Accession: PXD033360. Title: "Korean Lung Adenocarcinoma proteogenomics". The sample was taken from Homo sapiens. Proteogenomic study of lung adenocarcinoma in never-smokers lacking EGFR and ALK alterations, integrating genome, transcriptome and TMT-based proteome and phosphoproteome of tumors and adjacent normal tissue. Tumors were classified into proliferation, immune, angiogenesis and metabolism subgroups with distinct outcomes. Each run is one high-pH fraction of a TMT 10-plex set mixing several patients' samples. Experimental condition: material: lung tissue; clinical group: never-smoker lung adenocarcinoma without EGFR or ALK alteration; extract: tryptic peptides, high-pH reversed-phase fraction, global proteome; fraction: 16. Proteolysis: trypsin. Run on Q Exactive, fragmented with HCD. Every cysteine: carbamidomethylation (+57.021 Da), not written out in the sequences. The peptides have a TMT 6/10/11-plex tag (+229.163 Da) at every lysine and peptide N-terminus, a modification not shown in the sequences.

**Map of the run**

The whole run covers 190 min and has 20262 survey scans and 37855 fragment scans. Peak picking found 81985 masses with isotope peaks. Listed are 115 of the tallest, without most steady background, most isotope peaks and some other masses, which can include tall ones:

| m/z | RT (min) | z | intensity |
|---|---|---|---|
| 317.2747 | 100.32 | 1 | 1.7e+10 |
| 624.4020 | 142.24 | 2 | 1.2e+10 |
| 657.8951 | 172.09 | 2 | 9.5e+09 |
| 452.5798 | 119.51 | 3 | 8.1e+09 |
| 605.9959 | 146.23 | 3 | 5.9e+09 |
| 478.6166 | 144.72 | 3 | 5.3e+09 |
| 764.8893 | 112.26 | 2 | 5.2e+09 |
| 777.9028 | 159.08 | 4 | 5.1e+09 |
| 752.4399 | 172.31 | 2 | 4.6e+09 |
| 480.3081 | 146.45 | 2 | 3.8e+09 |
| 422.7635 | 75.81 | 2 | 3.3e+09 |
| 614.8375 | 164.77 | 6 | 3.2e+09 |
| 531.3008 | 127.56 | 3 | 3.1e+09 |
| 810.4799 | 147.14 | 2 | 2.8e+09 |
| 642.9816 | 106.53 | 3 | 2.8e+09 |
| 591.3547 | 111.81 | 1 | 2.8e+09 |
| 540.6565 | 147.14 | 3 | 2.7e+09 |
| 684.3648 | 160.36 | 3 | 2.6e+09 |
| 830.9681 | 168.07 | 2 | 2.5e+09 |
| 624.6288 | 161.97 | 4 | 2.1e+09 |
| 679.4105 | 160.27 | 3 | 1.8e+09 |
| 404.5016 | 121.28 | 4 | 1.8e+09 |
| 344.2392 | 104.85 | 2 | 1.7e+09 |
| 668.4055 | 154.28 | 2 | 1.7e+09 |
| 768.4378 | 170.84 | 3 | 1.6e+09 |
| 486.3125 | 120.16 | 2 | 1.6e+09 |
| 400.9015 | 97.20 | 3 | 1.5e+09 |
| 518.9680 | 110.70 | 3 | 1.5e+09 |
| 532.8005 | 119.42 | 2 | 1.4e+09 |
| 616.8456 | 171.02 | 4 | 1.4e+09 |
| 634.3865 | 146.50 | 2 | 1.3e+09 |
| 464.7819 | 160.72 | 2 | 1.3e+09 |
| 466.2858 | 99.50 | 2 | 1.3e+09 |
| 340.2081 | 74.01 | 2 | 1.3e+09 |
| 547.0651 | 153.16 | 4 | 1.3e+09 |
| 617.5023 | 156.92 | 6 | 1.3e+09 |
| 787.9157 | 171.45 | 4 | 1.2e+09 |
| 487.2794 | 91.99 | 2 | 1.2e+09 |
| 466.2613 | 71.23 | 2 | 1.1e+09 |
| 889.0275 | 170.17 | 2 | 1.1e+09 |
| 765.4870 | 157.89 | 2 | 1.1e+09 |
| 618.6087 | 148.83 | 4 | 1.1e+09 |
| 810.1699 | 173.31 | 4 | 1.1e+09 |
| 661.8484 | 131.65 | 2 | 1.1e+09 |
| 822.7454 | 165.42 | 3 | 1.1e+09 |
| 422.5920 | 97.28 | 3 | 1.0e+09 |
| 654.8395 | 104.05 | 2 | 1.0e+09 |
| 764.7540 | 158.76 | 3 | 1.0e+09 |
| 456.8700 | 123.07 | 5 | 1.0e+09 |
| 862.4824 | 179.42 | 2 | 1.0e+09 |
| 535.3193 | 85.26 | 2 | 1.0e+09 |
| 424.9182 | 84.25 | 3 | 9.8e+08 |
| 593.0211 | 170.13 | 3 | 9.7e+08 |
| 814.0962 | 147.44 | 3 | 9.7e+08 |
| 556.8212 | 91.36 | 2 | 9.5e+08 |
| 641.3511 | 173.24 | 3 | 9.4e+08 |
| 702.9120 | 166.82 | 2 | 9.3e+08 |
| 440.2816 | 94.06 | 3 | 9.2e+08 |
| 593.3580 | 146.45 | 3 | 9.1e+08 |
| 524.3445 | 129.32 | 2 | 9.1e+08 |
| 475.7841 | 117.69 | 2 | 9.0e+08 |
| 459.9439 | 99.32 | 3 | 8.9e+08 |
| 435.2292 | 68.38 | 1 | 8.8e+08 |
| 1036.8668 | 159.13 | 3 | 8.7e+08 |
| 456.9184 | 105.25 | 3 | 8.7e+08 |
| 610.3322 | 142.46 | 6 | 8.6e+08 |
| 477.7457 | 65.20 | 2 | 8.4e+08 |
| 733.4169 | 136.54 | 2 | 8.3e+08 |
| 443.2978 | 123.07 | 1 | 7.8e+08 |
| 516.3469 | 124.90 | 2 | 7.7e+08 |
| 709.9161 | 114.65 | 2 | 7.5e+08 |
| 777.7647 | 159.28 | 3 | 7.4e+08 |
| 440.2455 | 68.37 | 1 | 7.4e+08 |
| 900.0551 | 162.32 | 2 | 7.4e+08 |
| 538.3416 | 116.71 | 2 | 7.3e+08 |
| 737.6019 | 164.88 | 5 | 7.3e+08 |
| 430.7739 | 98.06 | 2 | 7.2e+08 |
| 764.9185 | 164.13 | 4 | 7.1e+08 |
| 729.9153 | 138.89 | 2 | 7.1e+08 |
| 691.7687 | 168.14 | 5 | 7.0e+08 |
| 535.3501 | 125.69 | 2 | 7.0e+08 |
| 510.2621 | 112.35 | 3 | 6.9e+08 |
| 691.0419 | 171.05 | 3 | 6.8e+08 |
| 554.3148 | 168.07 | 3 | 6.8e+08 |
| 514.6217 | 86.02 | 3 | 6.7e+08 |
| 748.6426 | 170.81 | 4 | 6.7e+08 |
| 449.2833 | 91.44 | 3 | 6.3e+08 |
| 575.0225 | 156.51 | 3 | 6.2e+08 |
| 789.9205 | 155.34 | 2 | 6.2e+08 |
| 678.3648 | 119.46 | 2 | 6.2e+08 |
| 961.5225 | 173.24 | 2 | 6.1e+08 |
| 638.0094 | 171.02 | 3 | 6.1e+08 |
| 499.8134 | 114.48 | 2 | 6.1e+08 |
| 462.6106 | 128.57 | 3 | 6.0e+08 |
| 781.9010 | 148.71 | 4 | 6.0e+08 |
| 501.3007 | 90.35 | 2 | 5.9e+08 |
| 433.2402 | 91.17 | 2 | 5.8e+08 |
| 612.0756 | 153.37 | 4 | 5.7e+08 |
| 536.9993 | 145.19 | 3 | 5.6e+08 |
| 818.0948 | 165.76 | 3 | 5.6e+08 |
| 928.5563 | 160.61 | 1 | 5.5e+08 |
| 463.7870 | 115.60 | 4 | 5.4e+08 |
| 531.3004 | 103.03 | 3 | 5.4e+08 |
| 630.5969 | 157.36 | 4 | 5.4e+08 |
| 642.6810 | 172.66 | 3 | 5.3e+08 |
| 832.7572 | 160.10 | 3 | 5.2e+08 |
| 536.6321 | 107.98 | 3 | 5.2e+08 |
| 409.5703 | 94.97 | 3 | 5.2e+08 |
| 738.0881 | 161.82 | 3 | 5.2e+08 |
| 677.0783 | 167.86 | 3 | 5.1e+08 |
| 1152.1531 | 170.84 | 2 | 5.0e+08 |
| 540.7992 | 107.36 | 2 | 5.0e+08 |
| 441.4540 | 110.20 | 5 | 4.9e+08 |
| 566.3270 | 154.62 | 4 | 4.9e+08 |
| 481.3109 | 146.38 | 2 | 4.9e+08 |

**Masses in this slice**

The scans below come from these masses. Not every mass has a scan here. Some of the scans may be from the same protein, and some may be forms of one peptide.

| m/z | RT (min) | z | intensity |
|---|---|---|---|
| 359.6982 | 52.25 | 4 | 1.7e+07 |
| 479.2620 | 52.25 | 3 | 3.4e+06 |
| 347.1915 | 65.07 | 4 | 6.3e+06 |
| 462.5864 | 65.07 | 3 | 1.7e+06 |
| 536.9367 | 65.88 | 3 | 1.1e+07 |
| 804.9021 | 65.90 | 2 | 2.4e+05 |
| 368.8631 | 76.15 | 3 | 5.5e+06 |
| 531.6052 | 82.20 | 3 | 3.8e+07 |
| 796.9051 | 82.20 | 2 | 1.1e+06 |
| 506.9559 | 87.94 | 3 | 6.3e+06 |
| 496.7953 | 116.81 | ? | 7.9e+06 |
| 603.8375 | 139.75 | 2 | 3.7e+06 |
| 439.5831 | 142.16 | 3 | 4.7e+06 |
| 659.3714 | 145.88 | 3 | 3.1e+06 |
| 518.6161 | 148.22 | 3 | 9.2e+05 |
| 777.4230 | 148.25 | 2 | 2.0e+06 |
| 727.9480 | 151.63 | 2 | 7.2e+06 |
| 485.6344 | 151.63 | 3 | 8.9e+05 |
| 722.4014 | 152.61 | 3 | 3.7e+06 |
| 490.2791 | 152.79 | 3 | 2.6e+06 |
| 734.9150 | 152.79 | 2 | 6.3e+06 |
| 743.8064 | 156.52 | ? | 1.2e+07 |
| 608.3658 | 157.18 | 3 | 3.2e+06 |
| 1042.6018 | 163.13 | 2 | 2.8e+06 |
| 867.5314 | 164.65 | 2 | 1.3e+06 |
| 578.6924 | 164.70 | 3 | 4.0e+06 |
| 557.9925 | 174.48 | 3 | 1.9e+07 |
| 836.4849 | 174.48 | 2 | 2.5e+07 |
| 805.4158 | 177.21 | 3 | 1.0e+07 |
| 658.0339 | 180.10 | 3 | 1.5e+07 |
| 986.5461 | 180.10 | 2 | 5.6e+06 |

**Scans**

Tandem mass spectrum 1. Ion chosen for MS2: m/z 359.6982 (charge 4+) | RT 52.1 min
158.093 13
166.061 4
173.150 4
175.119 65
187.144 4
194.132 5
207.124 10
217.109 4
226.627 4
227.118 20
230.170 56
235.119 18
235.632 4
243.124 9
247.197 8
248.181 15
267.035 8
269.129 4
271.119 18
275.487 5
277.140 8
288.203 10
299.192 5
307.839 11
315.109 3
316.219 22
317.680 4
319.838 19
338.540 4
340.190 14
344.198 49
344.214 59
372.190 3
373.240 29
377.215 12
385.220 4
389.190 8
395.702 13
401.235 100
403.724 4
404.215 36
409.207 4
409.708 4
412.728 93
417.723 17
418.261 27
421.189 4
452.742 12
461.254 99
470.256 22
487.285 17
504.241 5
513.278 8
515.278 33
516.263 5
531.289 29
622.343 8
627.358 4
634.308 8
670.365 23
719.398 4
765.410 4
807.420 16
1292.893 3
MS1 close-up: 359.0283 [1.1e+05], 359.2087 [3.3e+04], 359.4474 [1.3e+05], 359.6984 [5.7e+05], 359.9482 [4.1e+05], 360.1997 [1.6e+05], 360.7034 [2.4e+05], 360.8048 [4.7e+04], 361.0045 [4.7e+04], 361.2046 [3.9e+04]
Explained peaks: y1-NH3 (158.093), y1 (175.119), int(PH-CO) (207.124), intact tag (230.170), int(PH) (235.119), y6^3 (275.487), y2 (288.203), y7^3 (307.839), a1 (316.219), y5^2 (344.198), b1 (344.214), a2 (373.240), y3-NH3 (385.220), b2 (401.235), y6-H2O^2 (403.724), y6-NH3^2 (404.215), y6^2 (412.728), y7-NH3^2 (452.742), y7^2 (461.254), a3 (487.285), y4-H2O (513.278), b3 (515.278), y4 (531.289), int(PHREN) (634.308), y5-NH3 (670.365), y6-NH3 (807.420)
Proposed peptides:
1. NGNPHRENLR	99%
Source protein: Angiogenin (ANG, P03950)

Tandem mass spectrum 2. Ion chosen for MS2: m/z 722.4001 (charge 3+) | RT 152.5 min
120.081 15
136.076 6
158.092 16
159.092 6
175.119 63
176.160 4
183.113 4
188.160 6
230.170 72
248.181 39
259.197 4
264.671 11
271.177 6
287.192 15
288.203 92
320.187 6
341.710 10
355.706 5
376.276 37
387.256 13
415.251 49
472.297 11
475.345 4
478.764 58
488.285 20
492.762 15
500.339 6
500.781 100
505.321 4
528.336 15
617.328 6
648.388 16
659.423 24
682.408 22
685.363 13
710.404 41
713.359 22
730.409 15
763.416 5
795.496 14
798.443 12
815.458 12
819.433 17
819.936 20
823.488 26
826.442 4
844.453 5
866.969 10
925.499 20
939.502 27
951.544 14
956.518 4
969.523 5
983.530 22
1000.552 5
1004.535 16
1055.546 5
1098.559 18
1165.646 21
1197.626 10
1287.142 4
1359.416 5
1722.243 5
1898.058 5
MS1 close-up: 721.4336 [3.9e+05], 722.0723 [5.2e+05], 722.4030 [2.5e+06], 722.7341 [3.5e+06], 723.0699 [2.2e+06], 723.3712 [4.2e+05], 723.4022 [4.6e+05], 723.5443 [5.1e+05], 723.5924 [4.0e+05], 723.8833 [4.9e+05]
Explained peaks: y1-NH3 (158.092), y1 (175.119), intact tag (230.170), a1 (259.197), y2-NH3 (271.177), b1 (287.192), y2 (288.203), a2 (387.256), b2 (415.251), y4 (488.285), a3 (500.339), y9^2 (500.781), b3 (528.336), y5 (617.328), a5 (682.408), b5 (710.404), y6 (730.409), a6 (795.496), y15^2 (819.433), y15^2+i (819.936), b6 (823.488), y16-H2O^2 (866.969), b16^2 (939.502), b7 (951.544), y9-NH3 (983.530), y9 (1000.552), y10-NH3 (1098.559), b9 (1165.646), y11-NH3 (1197.626)
Proposed peptides:
1. GQLE(-h2o)ALQVDGGRLEAELR	90%
Source protein: Keratin, type II cytoskeletal 7 (KRT7, P08729) (or a close relative)

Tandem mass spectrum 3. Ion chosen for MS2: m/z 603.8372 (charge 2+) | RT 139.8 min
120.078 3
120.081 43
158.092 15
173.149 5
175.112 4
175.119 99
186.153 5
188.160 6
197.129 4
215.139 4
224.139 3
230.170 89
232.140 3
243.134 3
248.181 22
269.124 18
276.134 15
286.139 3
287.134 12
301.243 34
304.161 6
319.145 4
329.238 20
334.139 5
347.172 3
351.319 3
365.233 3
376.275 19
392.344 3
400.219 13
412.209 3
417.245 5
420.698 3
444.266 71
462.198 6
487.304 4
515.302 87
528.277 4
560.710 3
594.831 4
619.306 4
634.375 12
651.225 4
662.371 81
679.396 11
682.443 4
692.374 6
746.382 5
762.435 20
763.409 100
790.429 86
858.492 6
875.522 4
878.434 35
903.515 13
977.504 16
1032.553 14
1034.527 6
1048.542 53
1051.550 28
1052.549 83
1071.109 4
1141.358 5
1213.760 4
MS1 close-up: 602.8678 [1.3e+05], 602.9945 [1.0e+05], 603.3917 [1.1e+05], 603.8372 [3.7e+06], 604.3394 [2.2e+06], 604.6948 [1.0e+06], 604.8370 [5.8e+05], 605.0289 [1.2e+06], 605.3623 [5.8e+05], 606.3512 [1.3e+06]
Explained peaks: Imm-F (120.081), y1-NH3 (158.092), y1 (175.119), int(LE-CO) (215.139), intact tag (230.170), int(LE) (243.134), int(FQ) (276.134), y2-NH3 (287.134), a1 (301.243), y2 (304.161), b1 (329.238), int(DAF) (334.139), int(AFQ) (347.172), y3-NH3 (400.219), y3 (417.245), b2 (444.266), int(DAFQ) (462.198), a3 (487.304), b3 (515.302), y4-NH3 (528.277), p-H2O^2 (594.831), a4 (634.375), b4 (662.371), y5 (692.374), y6-NH3 (746.382), a5 (762.435), y6 (763.409), b5 (790.429), a6 (875.522), y7 (878.434), b6 (903.515), b7 (1032.553)
Proposed peptides:
1. VDAFQLER	99%
Source protein: Eukaryotic translation initiation factor 3 subunit A (EIF3A, Q14152)

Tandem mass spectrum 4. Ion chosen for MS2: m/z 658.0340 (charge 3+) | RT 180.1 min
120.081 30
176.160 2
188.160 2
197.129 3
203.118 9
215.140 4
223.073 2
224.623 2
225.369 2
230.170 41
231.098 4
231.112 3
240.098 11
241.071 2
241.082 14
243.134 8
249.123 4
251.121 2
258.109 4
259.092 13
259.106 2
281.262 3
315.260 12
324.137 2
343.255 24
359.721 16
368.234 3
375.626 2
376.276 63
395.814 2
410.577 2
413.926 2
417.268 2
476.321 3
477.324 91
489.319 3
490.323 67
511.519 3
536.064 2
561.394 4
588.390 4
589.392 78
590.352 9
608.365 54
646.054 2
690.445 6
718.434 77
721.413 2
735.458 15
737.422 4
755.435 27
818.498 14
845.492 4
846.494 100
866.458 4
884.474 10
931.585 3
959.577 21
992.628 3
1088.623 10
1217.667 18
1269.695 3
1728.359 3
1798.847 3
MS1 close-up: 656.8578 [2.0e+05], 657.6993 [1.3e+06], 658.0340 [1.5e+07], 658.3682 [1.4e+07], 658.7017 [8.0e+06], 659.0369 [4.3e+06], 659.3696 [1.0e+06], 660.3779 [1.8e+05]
Explained peaks: Imm-F (120.081), int(LE-CO) (215.140), intact tag (230.170), int(EE-CO) (231.098), int(EQ-H2O) (240.098), int(EE-H2O) (241.082), int(LE) (243.134), int(EQ) (258.109), int(EE) (259.092), a1 (315.260), b1 (343.255), y1 (376.276), y2 (477.324), b2 (490.323), a3 (561.394), b3 (589.392), y3-H2O (590.352), y3 (608.365), b4 (718.434), y4-H2O (737.422), y4 (755.435), a5 (818.498), b5 (846.494), y5-H2O (866.458), y5 (884.474), a6 (931.585), b6 (959.577), b7 (1088.623), b8 (1217.667)
Proposed peptides:
1. LFVEQLEEFMTK	99%
Source protein: Conserved oligomeric Golgi complex subunit 3 (COG3, Q96JB2)

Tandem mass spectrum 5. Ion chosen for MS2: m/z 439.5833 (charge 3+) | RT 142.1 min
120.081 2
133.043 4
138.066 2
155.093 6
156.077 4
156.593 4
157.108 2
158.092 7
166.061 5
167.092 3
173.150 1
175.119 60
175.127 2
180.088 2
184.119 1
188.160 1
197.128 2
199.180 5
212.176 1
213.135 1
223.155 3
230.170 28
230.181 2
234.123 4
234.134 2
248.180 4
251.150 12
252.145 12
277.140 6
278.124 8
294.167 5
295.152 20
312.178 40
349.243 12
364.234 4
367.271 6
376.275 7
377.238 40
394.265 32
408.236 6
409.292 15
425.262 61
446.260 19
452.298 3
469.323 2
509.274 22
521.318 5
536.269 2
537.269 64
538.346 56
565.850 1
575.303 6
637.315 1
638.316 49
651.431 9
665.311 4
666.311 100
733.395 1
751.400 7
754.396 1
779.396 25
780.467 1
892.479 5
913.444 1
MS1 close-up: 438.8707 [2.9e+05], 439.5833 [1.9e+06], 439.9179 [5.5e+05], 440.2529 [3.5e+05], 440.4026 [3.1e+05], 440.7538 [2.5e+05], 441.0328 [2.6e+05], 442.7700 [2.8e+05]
Explained peaks: Imm-F (120.081), Imm-C(cam) (133.043), y2^2 (156.593), y1-H2O (157.108), y1-NH3 (158.092), y1 (175.119), y3^2 (213.135), int(IH-CO) (223.155), intact tag (230.170), int(IH) (251.150), y2-H2O (294.167), y2-NH3 (295.152), y2 (312.178), a1 (349.243), int(LIH) (364.234), b1 (377.238), y3-NH3 (408.236), y3 (425.262), a2 (509.274), y4-NH3 (521.318), b2 (537.269), y4 (538.346), a3 (638.316), y5 (651.431), b3 (666.311), a4 (751.400), b4 (779.396), y6 (780.467), b5 (892.479)
Proposed peptides:
1. FCELLIHR	99%
Source protein: Ankyrin repeat and KH domain-containing protein 1 (ANKHD1, Q8IWZ3)

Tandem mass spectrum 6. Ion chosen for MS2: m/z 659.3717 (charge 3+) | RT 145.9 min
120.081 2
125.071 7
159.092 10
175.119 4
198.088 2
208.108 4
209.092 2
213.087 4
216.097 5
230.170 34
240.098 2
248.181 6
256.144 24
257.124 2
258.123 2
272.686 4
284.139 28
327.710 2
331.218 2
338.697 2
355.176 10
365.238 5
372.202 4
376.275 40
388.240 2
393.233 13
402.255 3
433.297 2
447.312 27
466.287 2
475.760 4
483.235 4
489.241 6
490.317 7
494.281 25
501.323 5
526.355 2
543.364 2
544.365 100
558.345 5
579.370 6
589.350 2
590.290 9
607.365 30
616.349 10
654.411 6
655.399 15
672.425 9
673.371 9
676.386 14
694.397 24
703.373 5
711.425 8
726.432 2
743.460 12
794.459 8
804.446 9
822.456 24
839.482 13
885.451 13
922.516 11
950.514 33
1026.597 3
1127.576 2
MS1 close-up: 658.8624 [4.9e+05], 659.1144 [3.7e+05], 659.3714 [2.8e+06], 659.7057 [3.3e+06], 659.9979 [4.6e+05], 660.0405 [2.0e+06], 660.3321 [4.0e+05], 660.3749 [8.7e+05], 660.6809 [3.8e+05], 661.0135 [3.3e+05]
Explained peaks: Imm-W (159.092), int(SQ-H2O) (198.088), int(SQ) (216.097), intact tag (230.170), int(PW-CO) (256.144), int(QQ) (257.124), int(WA) (258.123), y3^2 (272.686), int(PW) (284.139), int(PWA) (355.176), a1 (365.238), y1 (376.275), b1 (393.233), y2 (447.312), a2 (466.287), int(QPWA) (483.235), b2 (494.281), y3-H2O (526.355), y3 (544.365), a3 (579.370), b3-H2O (589.350), b3 (607.365), y4-H2O (654.411), y4-NH3 (655.399), y4 (672.425), b4-H2O (676.386), b4 (694.397), y5-NH3 (726.432), y5 (743.460), a5 (794.459), b5-H2O (804.446), b5 (822.456), a6 (922.516), b6 (950.514), y7 (1026.597)
Proposed peptides:
1. YTLSQQPWAQPAK	99%
Source protein: Conserved oligomeric Golgi complex subunit 3 (COG3, Q96JB2)

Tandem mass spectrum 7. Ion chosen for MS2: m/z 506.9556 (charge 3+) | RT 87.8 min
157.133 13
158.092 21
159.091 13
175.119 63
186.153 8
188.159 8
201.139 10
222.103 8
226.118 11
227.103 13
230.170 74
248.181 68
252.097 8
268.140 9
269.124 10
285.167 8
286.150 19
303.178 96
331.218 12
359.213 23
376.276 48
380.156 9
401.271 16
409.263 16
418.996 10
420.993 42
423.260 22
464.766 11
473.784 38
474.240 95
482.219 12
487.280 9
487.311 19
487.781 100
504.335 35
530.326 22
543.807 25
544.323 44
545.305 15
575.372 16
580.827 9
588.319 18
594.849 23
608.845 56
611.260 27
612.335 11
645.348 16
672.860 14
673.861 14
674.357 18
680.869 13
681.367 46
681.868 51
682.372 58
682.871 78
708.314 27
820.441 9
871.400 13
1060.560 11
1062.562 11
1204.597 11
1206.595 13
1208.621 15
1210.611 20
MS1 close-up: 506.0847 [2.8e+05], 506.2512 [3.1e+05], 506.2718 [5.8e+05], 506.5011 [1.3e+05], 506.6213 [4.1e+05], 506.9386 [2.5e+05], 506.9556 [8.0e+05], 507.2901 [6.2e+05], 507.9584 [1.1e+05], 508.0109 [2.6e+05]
Explained peaks: y1-NH3 (158.092), y1 (175.119), intact tag (230.170), y2-H2O (285.167), y2-NH3 (286.150), y2 (303.178), a1 (331.218), b1 (359.213), b3^2 (423.260), b4^2 (487.781), b5^2 (544.323), y4 (545.305), y7^2 (580.827), b6^2 (608.845)
Proposed peptides:
1. EKEELEQR	99%
Source protein: Eukaryotic translation initiation factor 3 subunit A (EIF3A, Q14152)

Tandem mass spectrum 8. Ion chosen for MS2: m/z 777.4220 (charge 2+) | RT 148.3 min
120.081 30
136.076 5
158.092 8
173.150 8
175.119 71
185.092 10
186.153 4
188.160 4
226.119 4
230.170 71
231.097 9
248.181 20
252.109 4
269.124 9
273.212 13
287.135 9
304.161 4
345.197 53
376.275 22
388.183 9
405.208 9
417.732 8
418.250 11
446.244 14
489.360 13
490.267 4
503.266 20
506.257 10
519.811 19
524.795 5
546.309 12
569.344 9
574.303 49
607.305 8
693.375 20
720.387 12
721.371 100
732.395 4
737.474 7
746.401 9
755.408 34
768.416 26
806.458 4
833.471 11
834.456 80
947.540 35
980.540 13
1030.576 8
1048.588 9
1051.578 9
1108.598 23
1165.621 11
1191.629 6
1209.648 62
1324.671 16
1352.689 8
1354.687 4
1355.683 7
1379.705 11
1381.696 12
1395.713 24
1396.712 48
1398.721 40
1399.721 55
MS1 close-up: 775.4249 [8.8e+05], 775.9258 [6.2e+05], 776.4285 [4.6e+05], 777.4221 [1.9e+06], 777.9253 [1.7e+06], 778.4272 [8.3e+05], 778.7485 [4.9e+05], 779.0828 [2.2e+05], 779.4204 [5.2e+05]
Explained peaks: Imm-F (120.081), y1-NH3 (158.092), y1 (175.119), intact tag (230.170), int(TE) (231.097), y2-NH3 (287.135), y2 (304.161), b1 (345.197), y3-NH3 (388.183), y3 (405.208), a2 (418.250), b2 (446.244), b3 (503.266), y4 (506.257), a4 (546.309), b4 (574.303), y5 (607.305), a5 (693.375), y6 (720.387), b5 (721.371), p-H2O^2 (768.416), a6 (806.458), y7 (833.471), b6 (834.456), b7 (947.540), y8 (980.540), b8-H2O (1030.576), b8 (1048.588), y9 (1051.578), y10 (1108.598), y11-H2O (1191.629), y11 (1209.648)
Proposed peptides:
1. DTGAFLLTTTER	99%
Source protein: Docking protein 3 (DOK3, Q7L591)

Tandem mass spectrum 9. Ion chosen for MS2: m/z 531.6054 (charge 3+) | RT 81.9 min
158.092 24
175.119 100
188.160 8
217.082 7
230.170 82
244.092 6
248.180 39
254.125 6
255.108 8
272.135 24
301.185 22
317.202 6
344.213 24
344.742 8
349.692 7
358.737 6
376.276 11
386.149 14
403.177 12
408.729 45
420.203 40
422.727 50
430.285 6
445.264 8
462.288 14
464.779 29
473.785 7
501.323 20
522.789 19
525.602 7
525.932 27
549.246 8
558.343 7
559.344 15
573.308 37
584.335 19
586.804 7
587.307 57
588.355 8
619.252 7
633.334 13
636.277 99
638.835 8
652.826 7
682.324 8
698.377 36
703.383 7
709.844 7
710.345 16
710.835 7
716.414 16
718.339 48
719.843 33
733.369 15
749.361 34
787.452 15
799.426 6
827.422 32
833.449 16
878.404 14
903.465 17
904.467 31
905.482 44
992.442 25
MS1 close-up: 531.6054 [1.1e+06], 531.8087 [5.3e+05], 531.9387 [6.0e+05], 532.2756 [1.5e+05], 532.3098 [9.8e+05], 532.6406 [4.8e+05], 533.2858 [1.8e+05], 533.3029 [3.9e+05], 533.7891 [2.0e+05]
Explained peaks: y1-NH3 (158.092), y1 (175.119), int(SE) (217.082), intact tag (230.170), int(NE) (244.092), y2-NH3 (272.135), b3^2 (301.185), b1 (344.213), b4-NH3^2 (349.692), y3-NH3 (403.177), y3 (420.203), b5^2 (422.727), b2 (445.264), b7^2 (522.789), p-H2O^3 (525.602), p-NH3^3 (525.932), y4 (549.246), b3-NH3 (584.335), b8^2 (587.307), y5-NH3 (619.252), y5 (636.277), b9^2 (652.826), b4-NH3 (698.377), b10^2 (709.844), y6 (749.361), b5-NH3 (827.422), y7 (878.404), y8 (992.442)
Proposed peptides:
1. NTRNEISEMNR	99%
Source protein: Keratin, type II cytoskeletal 7 (KRT7, P08729) (or a close relative)
Further peaks fit a co-eluting peptide: SLASQATR/2 at m/z 531.81, with b2 (430.285), b3 (501.323), b4 (588.355), y6 (633.334), b5 (716.414), b6 (787.452)

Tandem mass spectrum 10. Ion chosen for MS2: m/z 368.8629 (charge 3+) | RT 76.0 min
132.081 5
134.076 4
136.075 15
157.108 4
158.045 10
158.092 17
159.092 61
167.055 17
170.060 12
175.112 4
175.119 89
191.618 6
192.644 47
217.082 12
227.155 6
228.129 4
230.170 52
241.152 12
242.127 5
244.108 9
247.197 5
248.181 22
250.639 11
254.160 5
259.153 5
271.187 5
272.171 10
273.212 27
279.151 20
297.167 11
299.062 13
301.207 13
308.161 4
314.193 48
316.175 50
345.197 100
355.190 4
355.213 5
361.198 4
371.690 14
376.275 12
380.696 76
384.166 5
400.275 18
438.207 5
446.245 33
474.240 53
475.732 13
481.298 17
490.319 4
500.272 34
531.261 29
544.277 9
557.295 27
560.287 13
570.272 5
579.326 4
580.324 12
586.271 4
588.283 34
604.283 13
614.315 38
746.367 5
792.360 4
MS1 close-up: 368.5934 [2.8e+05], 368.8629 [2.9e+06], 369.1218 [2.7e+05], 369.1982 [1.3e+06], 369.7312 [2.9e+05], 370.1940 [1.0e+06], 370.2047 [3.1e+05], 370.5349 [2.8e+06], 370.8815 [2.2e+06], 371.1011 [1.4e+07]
Explained peaks: y1-H2O (157.108), y1-NH3 (158.092), Imm-W (159.092), y1 (175.119), intact tag (230.170), int(GW) (244.108), y3-NH3^2 (250.639), y3^2 (259.153), y4-NH3^2 (279.151), y2-NH3 (314.193), y5^2 (316.175), b1 (345.197), y6-H2O^2 (371.690), y6^2 (380.696), a2 (446.245), b2 (474.240), y3-NH3 (500.272), b3 (531.261), y4-NH3 (557.295), a4 (560.287), b4-H2O (570.272), b4 (588.283), y5-NH3 (614.315)
Proposed peptides:
1. DEGGWRR	99%
Source protein: Eukaryotic translation initiation factor 3 subunit A (EIF3A, Q14152)

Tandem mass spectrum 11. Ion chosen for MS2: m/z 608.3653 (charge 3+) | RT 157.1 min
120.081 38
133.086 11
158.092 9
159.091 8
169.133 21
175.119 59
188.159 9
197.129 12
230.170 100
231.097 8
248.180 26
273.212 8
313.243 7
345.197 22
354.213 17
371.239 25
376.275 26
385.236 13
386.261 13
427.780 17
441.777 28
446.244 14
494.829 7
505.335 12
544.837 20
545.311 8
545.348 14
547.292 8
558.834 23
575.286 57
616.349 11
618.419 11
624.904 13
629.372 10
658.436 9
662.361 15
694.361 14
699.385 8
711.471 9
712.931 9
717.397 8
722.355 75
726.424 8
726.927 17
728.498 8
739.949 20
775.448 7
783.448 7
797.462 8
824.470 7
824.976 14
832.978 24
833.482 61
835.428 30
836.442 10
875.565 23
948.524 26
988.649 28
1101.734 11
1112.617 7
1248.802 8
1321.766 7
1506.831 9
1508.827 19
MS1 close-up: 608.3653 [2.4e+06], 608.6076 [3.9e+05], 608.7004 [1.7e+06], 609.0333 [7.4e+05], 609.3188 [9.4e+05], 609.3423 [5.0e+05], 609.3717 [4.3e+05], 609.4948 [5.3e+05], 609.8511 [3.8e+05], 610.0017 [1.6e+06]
Explained peaks: Imm-F (120.081), y1-NH3 (158.092), int(PV-CO) (169.133), y1 (175.119), int(PV) (197.129), intact tag (230.170), int(TE) (231.097), b1 (345.197), y3-NH3 (354.213), y3 (371.239), b2 (446.244), y6^2 (494.829), int(FK) (505.335), a3 (547.292), b3 (575.286), int(LFK) (618.419), y8^2 (624.904), a4 (694.361), y4-NH3 (711.471), b4 (722.355), b8^2 (726.927), y4 (728.498), y10^2 (739.949), b9^2 (775.448), y5 (875.565), b6 (948.524), y6 (988.649), y7 (1101.734), y8 (1248.802)
Proposed peptides:
1. DTEFILFKPVR	99%
Source protein: Conserved oligomeric Golgi complex subunit 3 (COG3, Q96JB2)

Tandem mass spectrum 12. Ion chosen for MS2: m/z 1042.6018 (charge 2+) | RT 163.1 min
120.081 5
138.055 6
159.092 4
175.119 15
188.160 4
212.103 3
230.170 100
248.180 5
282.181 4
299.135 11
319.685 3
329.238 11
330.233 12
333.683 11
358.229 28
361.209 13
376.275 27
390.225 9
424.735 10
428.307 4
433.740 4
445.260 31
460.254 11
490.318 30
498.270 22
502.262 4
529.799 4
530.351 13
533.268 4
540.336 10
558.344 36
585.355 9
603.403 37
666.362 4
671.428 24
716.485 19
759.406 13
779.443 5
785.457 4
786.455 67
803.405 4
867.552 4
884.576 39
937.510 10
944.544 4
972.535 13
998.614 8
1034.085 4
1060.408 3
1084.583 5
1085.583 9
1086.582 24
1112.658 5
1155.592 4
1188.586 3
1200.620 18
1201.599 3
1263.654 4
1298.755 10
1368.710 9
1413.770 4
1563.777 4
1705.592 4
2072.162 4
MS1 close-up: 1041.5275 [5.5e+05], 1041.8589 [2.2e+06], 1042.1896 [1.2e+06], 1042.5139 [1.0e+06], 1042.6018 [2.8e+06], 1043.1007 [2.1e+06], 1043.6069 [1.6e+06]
Explained peaks: Imm-W (159.092), int(NP) (212.103), intact tag (230.170), int(PAI) (282.181), a1 (330.233), b1 (358.229), y1 (376.275), b2 (445.260), y2 (490.318), a3 (530.351), b3-H2O (540.336), b3 (558.344), y3 (603.403), b4 (671.428), y4 (716.485), b5 (786.455), y6-NH3 (867.552), y6 (884.576), a6 (944.544), b6 (972.535), y7 (998.614), p-NH3^2 (1034.085), b7 (1086.582), y8 (1112.658), b8 (1200.620), b10 (1368.710), y10 (1413.770)
Proposed peptides:
1. QSLIDWNNPAIINK	99%
Source protein: Proteasome adapter and scaffold protein ECM29 (ECPAS, Q5VYK3)

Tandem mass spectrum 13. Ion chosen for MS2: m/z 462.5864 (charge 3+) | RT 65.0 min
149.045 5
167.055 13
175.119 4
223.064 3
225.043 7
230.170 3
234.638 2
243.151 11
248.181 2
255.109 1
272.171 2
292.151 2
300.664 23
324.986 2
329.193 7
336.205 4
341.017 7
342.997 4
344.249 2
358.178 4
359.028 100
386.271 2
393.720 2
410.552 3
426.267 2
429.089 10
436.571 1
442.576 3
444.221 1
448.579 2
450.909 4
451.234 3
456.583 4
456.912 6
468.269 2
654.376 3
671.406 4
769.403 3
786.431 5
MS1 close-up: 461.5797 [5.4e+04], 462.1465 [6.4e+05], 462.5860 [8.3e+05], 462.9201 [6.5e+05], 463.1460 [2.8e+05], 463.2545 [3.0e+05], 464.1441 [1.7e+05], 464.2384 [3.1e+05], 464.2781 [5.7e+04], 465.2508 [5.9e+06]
Explained peaks: y1 (175.119), intact tag (230.170), y4-NH3^2 (234.638), y4^2 (243.151), y2 (272.171), y5-NH3^2 (292.151), y5^2 (300.664), y3 (329.193), b4^2 (336.205), y6^2 (358.178), b1 (386.271), b5^2 (393.720), b2-NH3 (426.267), b6^2 (451.234), p-H2O^3 (456.583), p-NH3^3 (456.912), y4-NH3 (468.269), b4-NH3 (654.376), b4 (671.406), b5-NH3 (769.403), b5 (786.431)
Proposed peptides:
1. RGLDDDRGPR	99%
Source protein: Eukaryotic translation initiation factor 3 subunit A (EIF3A, Q14152)

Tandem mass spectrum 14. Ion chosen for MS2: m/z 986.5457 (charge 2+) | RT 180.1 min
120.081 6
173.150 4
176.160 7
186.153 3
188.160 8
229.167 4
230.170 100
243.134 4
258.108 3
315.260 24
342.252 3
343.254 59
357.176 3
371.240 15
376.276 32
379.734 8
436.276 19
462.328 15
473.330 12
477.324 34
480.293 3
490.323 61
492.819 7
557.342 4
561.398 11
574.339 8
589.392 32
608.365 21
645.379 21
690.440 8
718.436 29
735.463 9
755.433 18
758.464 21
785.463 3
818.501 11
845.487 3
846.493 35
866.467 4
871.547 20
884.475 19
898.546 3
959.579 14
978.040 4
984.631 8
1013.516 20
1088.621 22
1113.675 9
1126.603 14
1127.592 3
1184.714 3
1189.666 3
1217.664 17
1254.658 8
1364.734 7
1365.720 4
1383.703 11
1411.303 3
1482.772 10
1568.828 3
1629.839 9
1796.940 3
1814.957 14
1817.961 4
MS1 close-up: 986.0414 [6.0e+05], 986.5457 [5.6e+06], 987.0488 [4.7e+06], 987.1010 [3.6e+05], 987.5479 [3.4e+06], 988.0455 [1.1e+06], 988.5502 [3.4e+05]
The same neutral mass as scan 4, in a different charge state and at about the same time. Shared peaks include scan 4's b6, b7, b8, y1, y2, y3, y4 and y5.
Explained peaks: Imm-F (120.081), intact tag (230.170), int(LE) (243.134), int(EQ) (258.108), a1 (315.260), b1 (343.254), int(VEQ) (357.176), y1 (376.276), a2 (462.328), y2 (477.324), b2 (490.323), a3 (561.398), b3 (589.392), y3 (608.365), a4 (690.440), b4 (718.436), y4 (755.433), a5 (818.501), b5 (846.493), y5-H2O (866.467), y5 (884.475), b6 (959.579), p-NH3^2 (978.040), y6 (1013.516), b7 (1088.621), y7 (1126.603), a8 (1189.666), b8 (1217.664), y8 (1254.658), b9 (1364.734), y9 (1383.703), y10 (1482.772), y11 (1629.839)
Proposed peptides:
1. LFVEQLEEFMTK	99%
Source protein: Conserved oligomeric Golgi complex subunit 3 (COG3, Q96JB2)

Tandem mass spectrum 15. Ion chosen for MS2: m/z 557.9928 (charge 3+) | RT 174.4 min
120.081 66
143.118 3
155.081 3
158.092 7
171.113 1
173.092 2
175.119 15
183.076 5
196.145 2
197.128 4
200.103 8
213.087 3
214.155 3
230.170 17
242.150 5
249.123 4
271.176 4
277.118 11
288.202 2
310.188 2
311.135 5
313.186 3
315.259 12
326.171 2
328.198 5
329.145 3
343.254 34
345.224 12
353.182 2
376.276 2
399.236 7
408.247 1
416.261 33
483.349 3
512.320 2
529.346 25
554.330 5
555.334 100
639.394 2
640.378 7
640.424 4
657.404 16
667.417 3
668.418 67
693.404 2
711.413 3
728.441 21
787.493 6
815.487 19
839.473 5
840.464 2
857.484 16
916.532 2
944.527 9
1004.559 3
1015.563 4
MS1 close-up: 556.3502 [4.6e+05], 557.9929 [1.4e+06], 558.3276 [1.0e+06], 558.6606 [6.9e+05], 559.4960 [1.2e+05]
Explained peaks: Imm-F (120.081), int(GL-CO) (143.118), y1-NH3 (158.092), int(GL) (171.113), y1 (175.119), int(AQ) (200.103), int(PD) (213.087), int(QI-CO) (214.155), intact tag (230.170), int(QI) (242.150), int(FE-CO) (249.123), y2-NH3 (271.176), int(FE) (277.118), y2 (288.202), int(EAQ-H2O) (311.135), int(AQI) (313.186), a1 (315.259), int(PDI) (326.171), y3-NH3 (328.198), int(EAQ) (329.145), b1 (343.254), y3 (345.224), y4-NH3 (399.236), y4 (416.261), y5-NH3 (512.320), y5 (529.346), b3 (555.334), y6-NH3 (640.378), a4 (640.424), y6 (657.404), b4 (668.418), y7-NH3 (711.413), y7 (728.441), a5 (787.493), b5 (815.487), y8-H2O (839.473), y8-NH3 (840.464), y8 (857.484), a6 (916.532), b6 (944.527), y9 (1004.559), b7 (1015.563)
Proposed peptides:
1. LPDIFEAQIAGLR	99%
Source protein: Keratin, type II cytoskeletal 7 (KRT7, P08729) (or a close relative)

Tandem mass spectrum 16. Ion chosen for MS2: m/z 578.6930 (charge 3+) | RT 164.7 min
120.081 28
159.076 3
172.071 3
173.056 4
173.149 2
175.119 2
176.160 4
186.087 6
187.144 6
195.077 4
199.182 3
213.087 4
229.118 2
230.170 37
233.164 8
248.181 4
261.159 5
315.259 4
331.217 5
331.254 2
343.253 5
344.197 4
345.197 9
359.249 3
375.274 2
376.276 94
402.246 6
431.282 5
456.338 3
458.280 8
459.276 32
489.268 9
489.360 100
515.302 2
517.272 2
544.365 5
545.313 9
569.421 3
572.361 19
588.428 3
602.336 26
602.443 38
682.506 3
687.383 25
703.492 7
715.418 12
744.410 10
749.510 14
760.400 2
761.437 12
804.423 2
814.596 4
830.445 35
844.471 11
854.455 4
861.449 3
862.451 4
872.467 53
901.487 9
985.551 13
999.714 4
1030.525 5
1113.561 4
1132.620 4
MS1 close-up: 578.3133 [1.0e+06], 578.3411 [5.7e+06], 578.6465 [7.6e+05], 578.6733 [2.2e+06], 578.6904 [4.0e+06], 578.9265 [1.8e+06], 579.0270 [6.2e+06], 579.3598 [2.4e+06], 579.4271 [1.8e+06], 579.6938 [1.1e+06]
Explained peaks: Imm-F (120.081), int(DG) (173.056), int(GQ) (186.087), int(ID) (229.118), intact tag (230.170), int(LF-CO) (233.164), int(LF) (261.159), b1 (331.217), y1-NH3 (359.249), y1 (376.276), a2 (431.282), b2 (459.276), y2 (489.360), a3 (544.365), b3 (572.361), y3 (602.443), b4 (687.383), b5 (744.410), y4 (749.510), a6 (844.471), b6-H2O (854.455), b6 (872.467), b7 (985.551), b8 (1132.620)
Proposed peptides:
1. TQIDGQLFLIK	99%
Source protein: Conserved oligomeric Golgi complex subunit 3 (COG3, Q96JB2)
Further peaks fit a co-eluting peptide: DLSGLDAETLLK/3 at m/z 578.34, with b2 (458.280), b3 (545.313), b4 (602.336), y4 (703.492), b5 (715.418), b6 (830.445), b7 (901.487), b8 (1030.525)

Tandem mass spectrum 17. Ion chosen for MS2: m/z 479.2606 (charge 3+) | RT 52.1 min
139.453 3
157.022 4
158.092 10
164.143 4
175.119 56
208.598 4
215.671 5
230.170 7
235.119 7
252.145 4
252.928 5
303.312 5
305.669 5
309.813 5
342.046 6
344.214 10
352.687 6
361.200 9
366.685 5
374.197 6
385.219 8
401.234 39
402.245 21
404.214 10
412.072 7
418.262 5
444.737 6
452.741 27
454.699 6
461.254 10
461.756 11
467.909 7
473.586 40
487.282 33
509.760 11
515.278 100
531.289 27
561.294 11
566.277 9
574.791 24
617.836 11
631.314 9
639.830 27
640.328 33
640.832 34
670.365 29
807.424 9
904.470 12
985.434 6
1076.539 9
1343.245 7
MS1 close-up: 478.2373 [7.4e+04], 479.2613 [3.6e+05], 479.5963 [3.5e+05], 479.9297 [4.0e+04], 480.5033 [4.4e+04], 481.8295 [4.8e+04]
The same neutral mass as scan 1, in a different charge state and at about the same time. Recurring here: that scan's b1, b2, b3, y1, y4 and y7^2.
Explained peaks: y1-NH3 (158.092), y1 (175.119), intact tag (230.170), int(PH) (235.119), b1 (344.214), b5-NH3^2 (366.685), y3-NH3 (385.219), b2 (401.234), y3 (402.245), y6-NH3^2 (404.214), b6-NH3^2 (444.737), y7-NH3^2 (452.741), y7^2 (461.254), y7^2+i (461.756), p-NH3^3 (473.586), a3 (487.282), y8-NH3^2 (509.760), b3 (515.278), y4 (531.289), b8-NH3^2 (566.277), b8^2 (574.791), y5-NH3 (670.365), y6-NH3 (807.424), y7-NH3 (904.470)
Proposed peptides:
1. NGNPHRENLR	99%
Source protein: Angiogenin (ANG, P03950)

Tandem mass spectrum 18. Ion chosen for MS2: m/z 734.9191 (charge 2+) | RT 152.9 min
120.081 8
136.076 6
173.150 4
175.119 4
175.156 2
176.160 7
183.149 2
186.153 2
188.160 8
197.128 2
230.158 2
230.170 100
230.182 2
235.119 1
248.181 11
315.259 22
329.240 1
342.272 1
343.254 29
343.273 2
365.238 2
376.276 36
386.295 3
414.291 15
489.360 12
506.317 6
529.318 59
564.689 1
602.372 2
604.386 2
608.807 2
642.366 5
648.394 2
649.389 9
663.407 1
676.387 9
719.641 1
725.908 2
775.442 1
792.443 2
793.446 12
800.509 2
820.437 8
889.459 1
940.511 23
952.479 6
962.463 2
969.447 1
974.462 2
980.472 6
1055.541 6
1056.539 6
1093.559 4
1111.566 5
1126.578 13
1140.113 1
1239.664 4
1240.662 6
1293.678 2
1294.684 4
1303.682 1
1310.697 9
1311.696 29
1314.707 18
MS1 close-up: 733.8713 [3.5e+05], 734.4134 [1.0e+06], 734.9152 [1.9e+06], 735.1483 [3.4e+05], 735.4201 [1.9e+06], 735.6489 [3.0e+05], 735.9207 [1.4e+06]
Explained peaks: Imm-F (120.081), intact tag (230.170), a1 (315.259), b1 (343.254), y1 (376.276), a2 (386.295), b2 (414.291), y2 (489.360), b3 (529.318), a4 (648.394), y3 (649.389), b4 (676.387), p-H2O^2 (725.908), a6 (792.443), y5 (793.446), b6 (820.437), y6 (940.511), a7 (952.479), b7-H2O (962.463), b7 (980.472), y7 (1055.541), y7+i (1056.539), b8 (1093.559), y8 (1126.578)
Proposed peptides:
1. LADFGSCLK	90%
Source protein: Serine/threonine-protein kinase MRCK beta (CDC42BPB, Q9Y5S2) (or a close relative)

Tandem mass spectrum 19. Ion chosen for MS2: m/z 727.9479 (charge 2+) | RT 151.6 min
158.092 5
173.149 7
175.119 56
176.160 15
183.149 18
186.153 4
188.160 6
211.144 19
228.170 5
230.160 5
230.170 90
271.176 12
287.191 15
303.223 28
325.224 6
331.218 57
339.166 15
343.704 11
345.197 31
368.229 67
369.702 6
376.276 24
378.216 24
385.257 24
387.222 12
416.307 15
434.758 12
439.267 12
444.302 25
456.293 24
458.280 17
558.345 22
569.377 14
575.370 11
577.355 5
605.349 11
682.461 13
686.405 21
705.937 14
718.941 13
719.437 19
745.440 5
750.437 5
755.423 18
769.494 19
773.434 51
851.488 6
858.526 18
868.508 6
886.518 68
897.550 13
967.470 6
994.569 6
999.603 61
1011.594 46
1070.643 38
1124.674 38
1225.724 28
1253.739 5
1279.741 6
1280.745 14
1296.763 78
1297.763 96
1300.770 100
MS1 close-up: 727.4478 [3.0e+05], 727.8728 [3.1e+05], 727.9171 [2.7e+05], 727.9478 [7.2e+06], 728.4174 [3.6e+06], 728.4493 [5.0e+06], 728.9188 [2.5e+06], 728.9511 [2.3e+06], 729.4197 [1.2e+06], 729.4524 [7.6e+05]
Explained peaks: y1-NH3 (158.092), y1 (175.119), int(PL-CO) (183.149), int(PL) (211.144), intact tag (230.170), y2-NH3 (271.176), a1 (303.223), b1 (331.218), y3-NH3 (368.229), y3 (385.257), a2 (416.307), y4-NH3 (439.267), b2 (444.302), y4 (456.293), b3 (558.345), y5 (569.377), y6 (682.461), b4 (686.405), p-H2O^2 (718.941), p-NH3^2 (719.437), a5 (745.440), b5-H2O (755.423), y7 (769.494), b5 (773.434), a6 (858.526), b6-H2O (868.508), b6 (886.518), y8 (897.550), y9-NH3 (994.569), b7 (999.603), y9 (1011.594), b8 (1070.643), y10 (1124.674)
Proposed peptides:
1. TINQSLLAPLR	99%
Source protein: Keratin, type II cytoskeletal 7 (KRT7, P08729) (or a close relative)

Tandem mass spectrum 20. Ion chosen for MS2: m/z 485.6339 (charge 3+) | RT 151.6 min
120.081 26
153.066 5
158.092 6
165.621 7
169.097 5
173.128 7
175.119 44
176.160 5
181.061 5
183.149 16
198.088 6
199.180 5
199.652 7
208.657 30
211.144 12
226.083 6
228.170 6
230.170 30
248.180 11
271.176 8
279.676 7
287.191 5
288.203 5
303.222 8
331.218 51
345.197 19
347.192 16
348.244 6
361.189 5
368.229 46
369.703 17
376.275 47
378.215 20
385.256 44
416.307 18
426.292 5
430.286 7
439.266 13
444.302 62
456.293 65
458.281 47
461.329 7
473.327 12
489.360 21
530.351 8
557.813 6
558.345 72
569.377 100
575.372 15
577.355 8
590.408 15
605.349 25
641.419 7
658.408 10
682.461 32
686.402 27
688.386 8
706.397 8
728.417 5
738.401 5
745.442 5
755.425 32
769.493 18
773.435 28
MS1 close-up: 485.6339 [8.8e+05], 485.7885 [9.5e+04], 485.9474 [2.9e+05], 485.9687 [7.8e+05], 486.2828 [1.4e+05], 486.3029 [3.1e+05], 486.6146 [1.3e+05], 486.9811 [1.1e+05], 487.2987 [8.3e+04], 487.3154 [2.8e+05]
Same neutral mass as scan 19, in a different charge state and at about the same time. The peaks in common include that scan's b4, b5, y1, y3, y4, y5, y6 and y7.
Explained peaks: y1-NH3 (158.092), int(AP) (169.097), y1 (175.119), int(PL-CO) (183.149), int(PL) (211.144), intact tag (230.170), y2-NH3 (271.176), y2 (288.203), a1 (303.222), b1 (331.218), y3-NH3 (368.229), y3 (385.256), a2 (416.307), b2-H2O (426.292), y4-NH3 (439.266), b2 (444.302), y4 (456.293), a3 (530.351), b3 (558.345), y5 (569.377), a4 (658.408), y6 (682.461), b4 (686.402), a5 (745.442), b5-H2O (755.425), y7 (769.493), b5 (773.435)
Proposed peptides:
1. TINQSLLAPLR	99%
Source protein: Keratin, type II cytoskeletal 7 (KRT7, P08729) (or a close relative)

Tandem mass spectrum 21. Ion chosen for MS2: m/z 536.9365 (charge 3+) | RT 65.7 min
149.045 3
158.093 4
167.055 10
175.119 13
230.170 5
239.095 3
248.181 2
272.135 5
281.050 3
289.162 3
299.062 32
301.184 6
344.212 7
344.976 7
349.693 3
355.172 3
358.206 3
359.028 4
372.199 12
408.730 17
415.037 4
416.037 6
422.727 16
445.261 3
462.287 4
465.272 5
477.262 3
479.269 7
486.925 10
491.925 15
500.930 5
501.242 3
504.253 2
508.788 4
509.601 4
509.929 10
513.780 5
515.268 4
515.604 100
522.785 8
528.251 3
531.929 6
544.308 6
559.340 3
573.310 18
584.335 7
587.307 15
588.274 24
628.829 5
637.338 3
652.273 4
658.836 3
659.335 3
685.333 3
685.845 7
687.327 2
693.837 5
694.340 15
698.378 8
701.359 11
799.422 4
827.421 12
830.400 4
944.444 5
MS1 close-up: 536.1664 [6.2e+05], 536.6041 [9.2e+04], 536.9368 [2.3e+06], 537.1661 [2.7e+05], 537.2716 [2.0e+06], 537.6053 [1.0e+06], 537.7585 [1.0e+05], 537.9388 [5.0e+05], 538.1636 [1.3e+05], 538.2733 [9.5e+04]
Compared with scan 9, the neutral mass is about 15.99 Da heavier. The peaks in common include scan 9's b1, b2, b3^2, b5^2, b7^2, b8^2 and y1. Moved by the same mass: that scan's y5 to 652.273.
Explained peaks: y1-NH3 (158.093), y1 (175.119), intact tag (230.170), y2-NH3 (272.135), y2 (289.162), b3^2 (301.184), b1 (344.212), b4-NH3^2 (349.693), b4^2 (358.206), y3-CH4SO (372.199), b5^2 (422.727), b2 (445.261), b6^2 (479.269), y4-CH4SO (501.242), b7-H2O^2 (513.780), p-CH4SO^3 (515.604), b7^2 (522.785), b3-NH3 (584.335), b8^2 (587.307), y5-CH4SO (588.274), y5 (652.273), b4-NH3 (698.378), y6-CH4SO (701.359), b5-NH3 (827.421), y7-CH4SO (830.400), y8-CH4SO (944.444)
Proposed peptides:
1. NTRNEISEM(ox)NR	99%
Source protein: Keratin, type II cytoskeletal 7 (KRT7, P08729) (or a close relative)

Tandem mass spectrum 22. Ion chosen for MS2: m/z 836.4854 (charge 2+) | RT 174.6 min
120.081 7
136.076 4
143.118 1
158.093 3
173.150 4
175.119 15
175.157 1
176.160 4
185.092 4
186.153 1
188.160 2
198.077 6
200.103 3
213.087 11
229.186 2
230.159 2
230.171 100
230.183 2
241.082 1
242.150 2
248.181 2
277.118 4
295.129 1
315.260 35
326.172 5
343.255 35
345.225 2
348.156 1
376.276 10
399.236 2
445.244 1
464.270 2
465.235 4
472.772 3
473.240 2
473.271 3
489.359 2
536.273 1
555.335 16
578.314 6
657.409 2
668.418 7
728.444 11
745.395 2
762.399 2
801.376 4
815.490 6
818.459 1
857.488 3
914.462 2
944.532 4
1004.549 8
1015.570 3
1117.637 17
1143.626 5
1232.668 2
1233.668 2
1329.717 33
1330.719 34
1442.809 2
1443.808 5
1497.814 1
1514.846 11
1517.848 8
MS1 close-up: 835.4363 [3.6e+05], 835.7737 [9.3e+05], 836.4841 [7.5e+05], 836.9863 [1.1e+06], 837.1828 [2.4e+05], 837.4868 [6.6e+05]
The same neutral mass as scan 15, at another charge and at about the same time. Shared peaks include that scan's b6, b7, y1, y3, y6, y7, y8 and y9.
Explained peaks: Imm-F (120.081), y1-NH3 (158.093), y1 (175.119), int(PD-CO) (185.092), int(AQ) (200.103), int(PD) (213.087), intact tag (230.171), int(QI) (242.150), int(FE) (277.118), a1 (315.260), int(PDI) (326.172), b1 (343.255), y3 (345.225), int(FEA) (348.156), y4-NH3 (399.236), int(PDIF) (473.240), b3 (555.335), y6 (657.409), b4 (668.418), y7 (728.444), b5 (815.490), y8 (857.488), b6 (944.532), y9 (1004.549), b7 (1015.570), y10 (1117.637), b8 (1143.626), y11 (1232.668), y11+i (1233.668), y12 (1329.717), y12+i (1330.719)
Proposed peptides:
1. LPDIFEAQIAGLR	99%
Source protein: Keratin, type II cytoskeletal 7 (KRT7, P08729) (or a close relative)

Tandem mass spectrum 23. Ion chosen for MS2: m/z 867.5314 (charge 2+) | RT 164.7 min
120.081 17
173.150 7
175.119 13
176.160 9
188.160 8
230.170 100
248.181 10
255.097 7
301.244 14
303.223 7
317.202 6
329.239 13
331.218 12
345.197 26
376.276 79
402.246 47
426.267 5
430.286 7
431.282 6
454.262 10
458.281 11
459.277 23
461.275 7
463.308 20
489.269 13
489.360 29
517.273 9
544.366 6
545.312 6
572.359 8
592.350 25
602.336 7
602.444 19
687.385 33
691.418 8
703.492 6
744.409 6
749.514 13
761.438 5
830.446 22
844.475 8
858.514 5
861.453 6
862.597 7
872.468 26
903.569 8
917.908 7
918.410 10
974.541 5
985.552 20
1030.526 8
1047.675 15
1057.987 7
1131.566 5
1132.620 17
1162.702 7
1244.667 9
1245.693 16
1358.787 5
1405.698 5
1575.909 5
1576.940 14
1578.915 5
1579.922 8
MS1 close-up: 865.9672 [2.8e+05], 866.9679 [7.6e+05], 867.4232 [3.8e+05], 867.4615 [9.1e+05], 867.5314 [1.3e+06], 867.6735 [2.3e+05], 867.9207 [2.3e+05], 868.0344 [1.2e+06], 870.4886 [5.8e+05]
The same neutral mass as scan 16, in a different charge state and at about the same time. Recurring here: that scan's b5, b6, b7, b8, y1, y2, y3 and y4.
Explained peaks: Imm-F (120.081), intact tag (230.170), a1 (303.223), b1 (331.218), y1 (376.276), a2 (431.282), b2 (459.277), y2 (489.360), a3 (544.366), b3 (572.359), y3 (602.444), b4 (687.385), b5 (744.409), y4 (749.514), a6 (844.475), y5 (862.597), b6 (872.468), b7 (985.552), y7 (1047.675), b8 (1132.620), y8 (1162.702), b10 (1358.787)
Proposed peptides:
1. TQIDGQLFLIK	99%
Source protein: Conserved oligomeric Golgi complex subunit 3 (COG3, Q96JB2)
Further peaks fit a co-eluting peptide: DLSGLDAETLLK/2 at m/z 867.01, with b2 (458.281), b3 (545.312), b4 (602.336), y4 (703.492), b6 (830.446), y6 (903.569), b8 (1030.526), b9 (1131.566)

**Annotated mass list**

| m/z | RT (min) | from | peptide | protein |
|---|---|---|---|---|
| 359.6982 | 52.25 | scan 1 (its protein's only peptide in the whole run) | NGNPHRENLR | ANG (rests on one peptide) |
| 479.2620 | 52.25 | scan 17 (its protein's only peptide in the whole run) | NGNPHRENLR | ANG (rests on one peptide) |
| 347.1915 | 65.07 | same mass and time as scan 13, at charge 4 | RGLDDDRGPR | EIF3A |
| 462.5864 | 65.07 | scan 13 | RGLDDDRGPR | EIF3A |
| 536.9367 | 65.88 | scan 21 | NTRNEISEM(ox)NR | KRT7 (or a close relative) |
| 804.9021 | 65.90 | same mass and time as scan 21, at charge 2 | NTRNEISEM(ox)NR | KRT7 (or a close relative) |
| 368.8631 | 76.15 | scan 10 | DEGGWRR | EIF3A |
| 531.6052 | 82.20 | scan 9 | NTRNEISEMNR | KRT7 (or a close relative) |
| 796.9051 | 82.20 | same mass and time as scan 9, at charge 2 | NTRNEISEMNR | KRT7 (or a close relative) |
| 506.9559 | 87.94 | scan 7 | EKEELEQR | EIF3A |
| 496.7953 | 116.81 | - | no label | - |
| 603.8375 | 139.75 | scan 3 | VDAFQLER | EIF3A |
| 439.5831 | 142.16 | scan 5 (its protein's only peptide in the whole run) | FCELLIHR | ANKHD1 (rests on one peptide) |
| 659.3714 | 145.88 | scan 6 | YTLSQQPWAQPAK | COG3 |
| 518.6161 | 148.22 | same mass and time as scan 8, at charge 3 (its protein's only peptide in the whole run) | DTGAFLLTTTER | DOK3 (rests on one peptide) |
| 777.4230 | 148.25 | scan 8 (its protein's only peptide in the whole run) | DTGAFLLTTTER | DOK3 (rests on one peptide) |
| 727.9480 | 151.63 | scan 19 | TINQSLLAPLR | KRT7 (or a close relative) |
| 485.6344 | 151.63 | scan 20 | TINQSLLAPLR | KRT7 (or a close relative) |
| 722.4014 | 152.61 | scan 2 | GQLE(-h2o)ALQVDGGRLEAELR | KRT7 (or a close relative) |
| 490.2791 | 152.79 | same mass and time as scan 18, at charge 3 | LADFGSCLK | CDC42BPB (or a close relative) |
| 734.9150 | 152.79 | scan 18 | LADFGSCLK | CDC42BPB (or a close relative) |
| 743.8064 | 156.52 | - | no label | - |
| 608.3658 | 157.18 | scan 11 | DTEFILFKPVR | COG3 |
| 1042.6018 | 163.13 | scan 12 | QSLIDWNNPAIINK | ECPAS |
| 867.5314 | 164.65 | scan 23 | TQIDGQLFLIK | COG3 |
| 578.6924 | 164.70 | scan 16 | TQIDGQLFLIK | COG3 |
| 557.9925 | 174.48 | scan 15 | LPDIFEAQIAGLR | KRT7 (or a close relative) |
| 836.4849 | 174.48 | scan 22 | LPDIFEAQIAGLR | KRT7 (or a close relative) |
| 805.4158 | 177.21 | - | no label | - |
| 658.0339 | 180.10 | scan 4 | LFVEQLEEFMTK | COG3 |
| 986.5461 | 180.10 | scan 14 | LFVEQLEEFMTK | COG3 |

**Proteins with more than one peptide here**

- Scans 2, 9, 15, 19, 20, 21 and 22: 4 peptides of Keratin, type II cytoskeletal 7 (KRT7, P08729). These scans cover residues 67-77, 137-167 and 303-313 of its 469 residues.
- Scans 3, 7, 10 and 13: 4 peptides of Eukaryotic translation initiation factor 3 subunit A (EIF3A, Q14152). These scans cover residues 462-469, 590-597, 1071-1080 and 1244-1250 of its 1382 residues.
- Scans 4, 6, 11, 14, 16 and 23: 4 peptides of Conserved oligomeric Golgi complex subunit 3 (COG3, Q96JB2). These scans cover residues 604-614, 707-718, 733-745 and 776-786 of its 828 residues.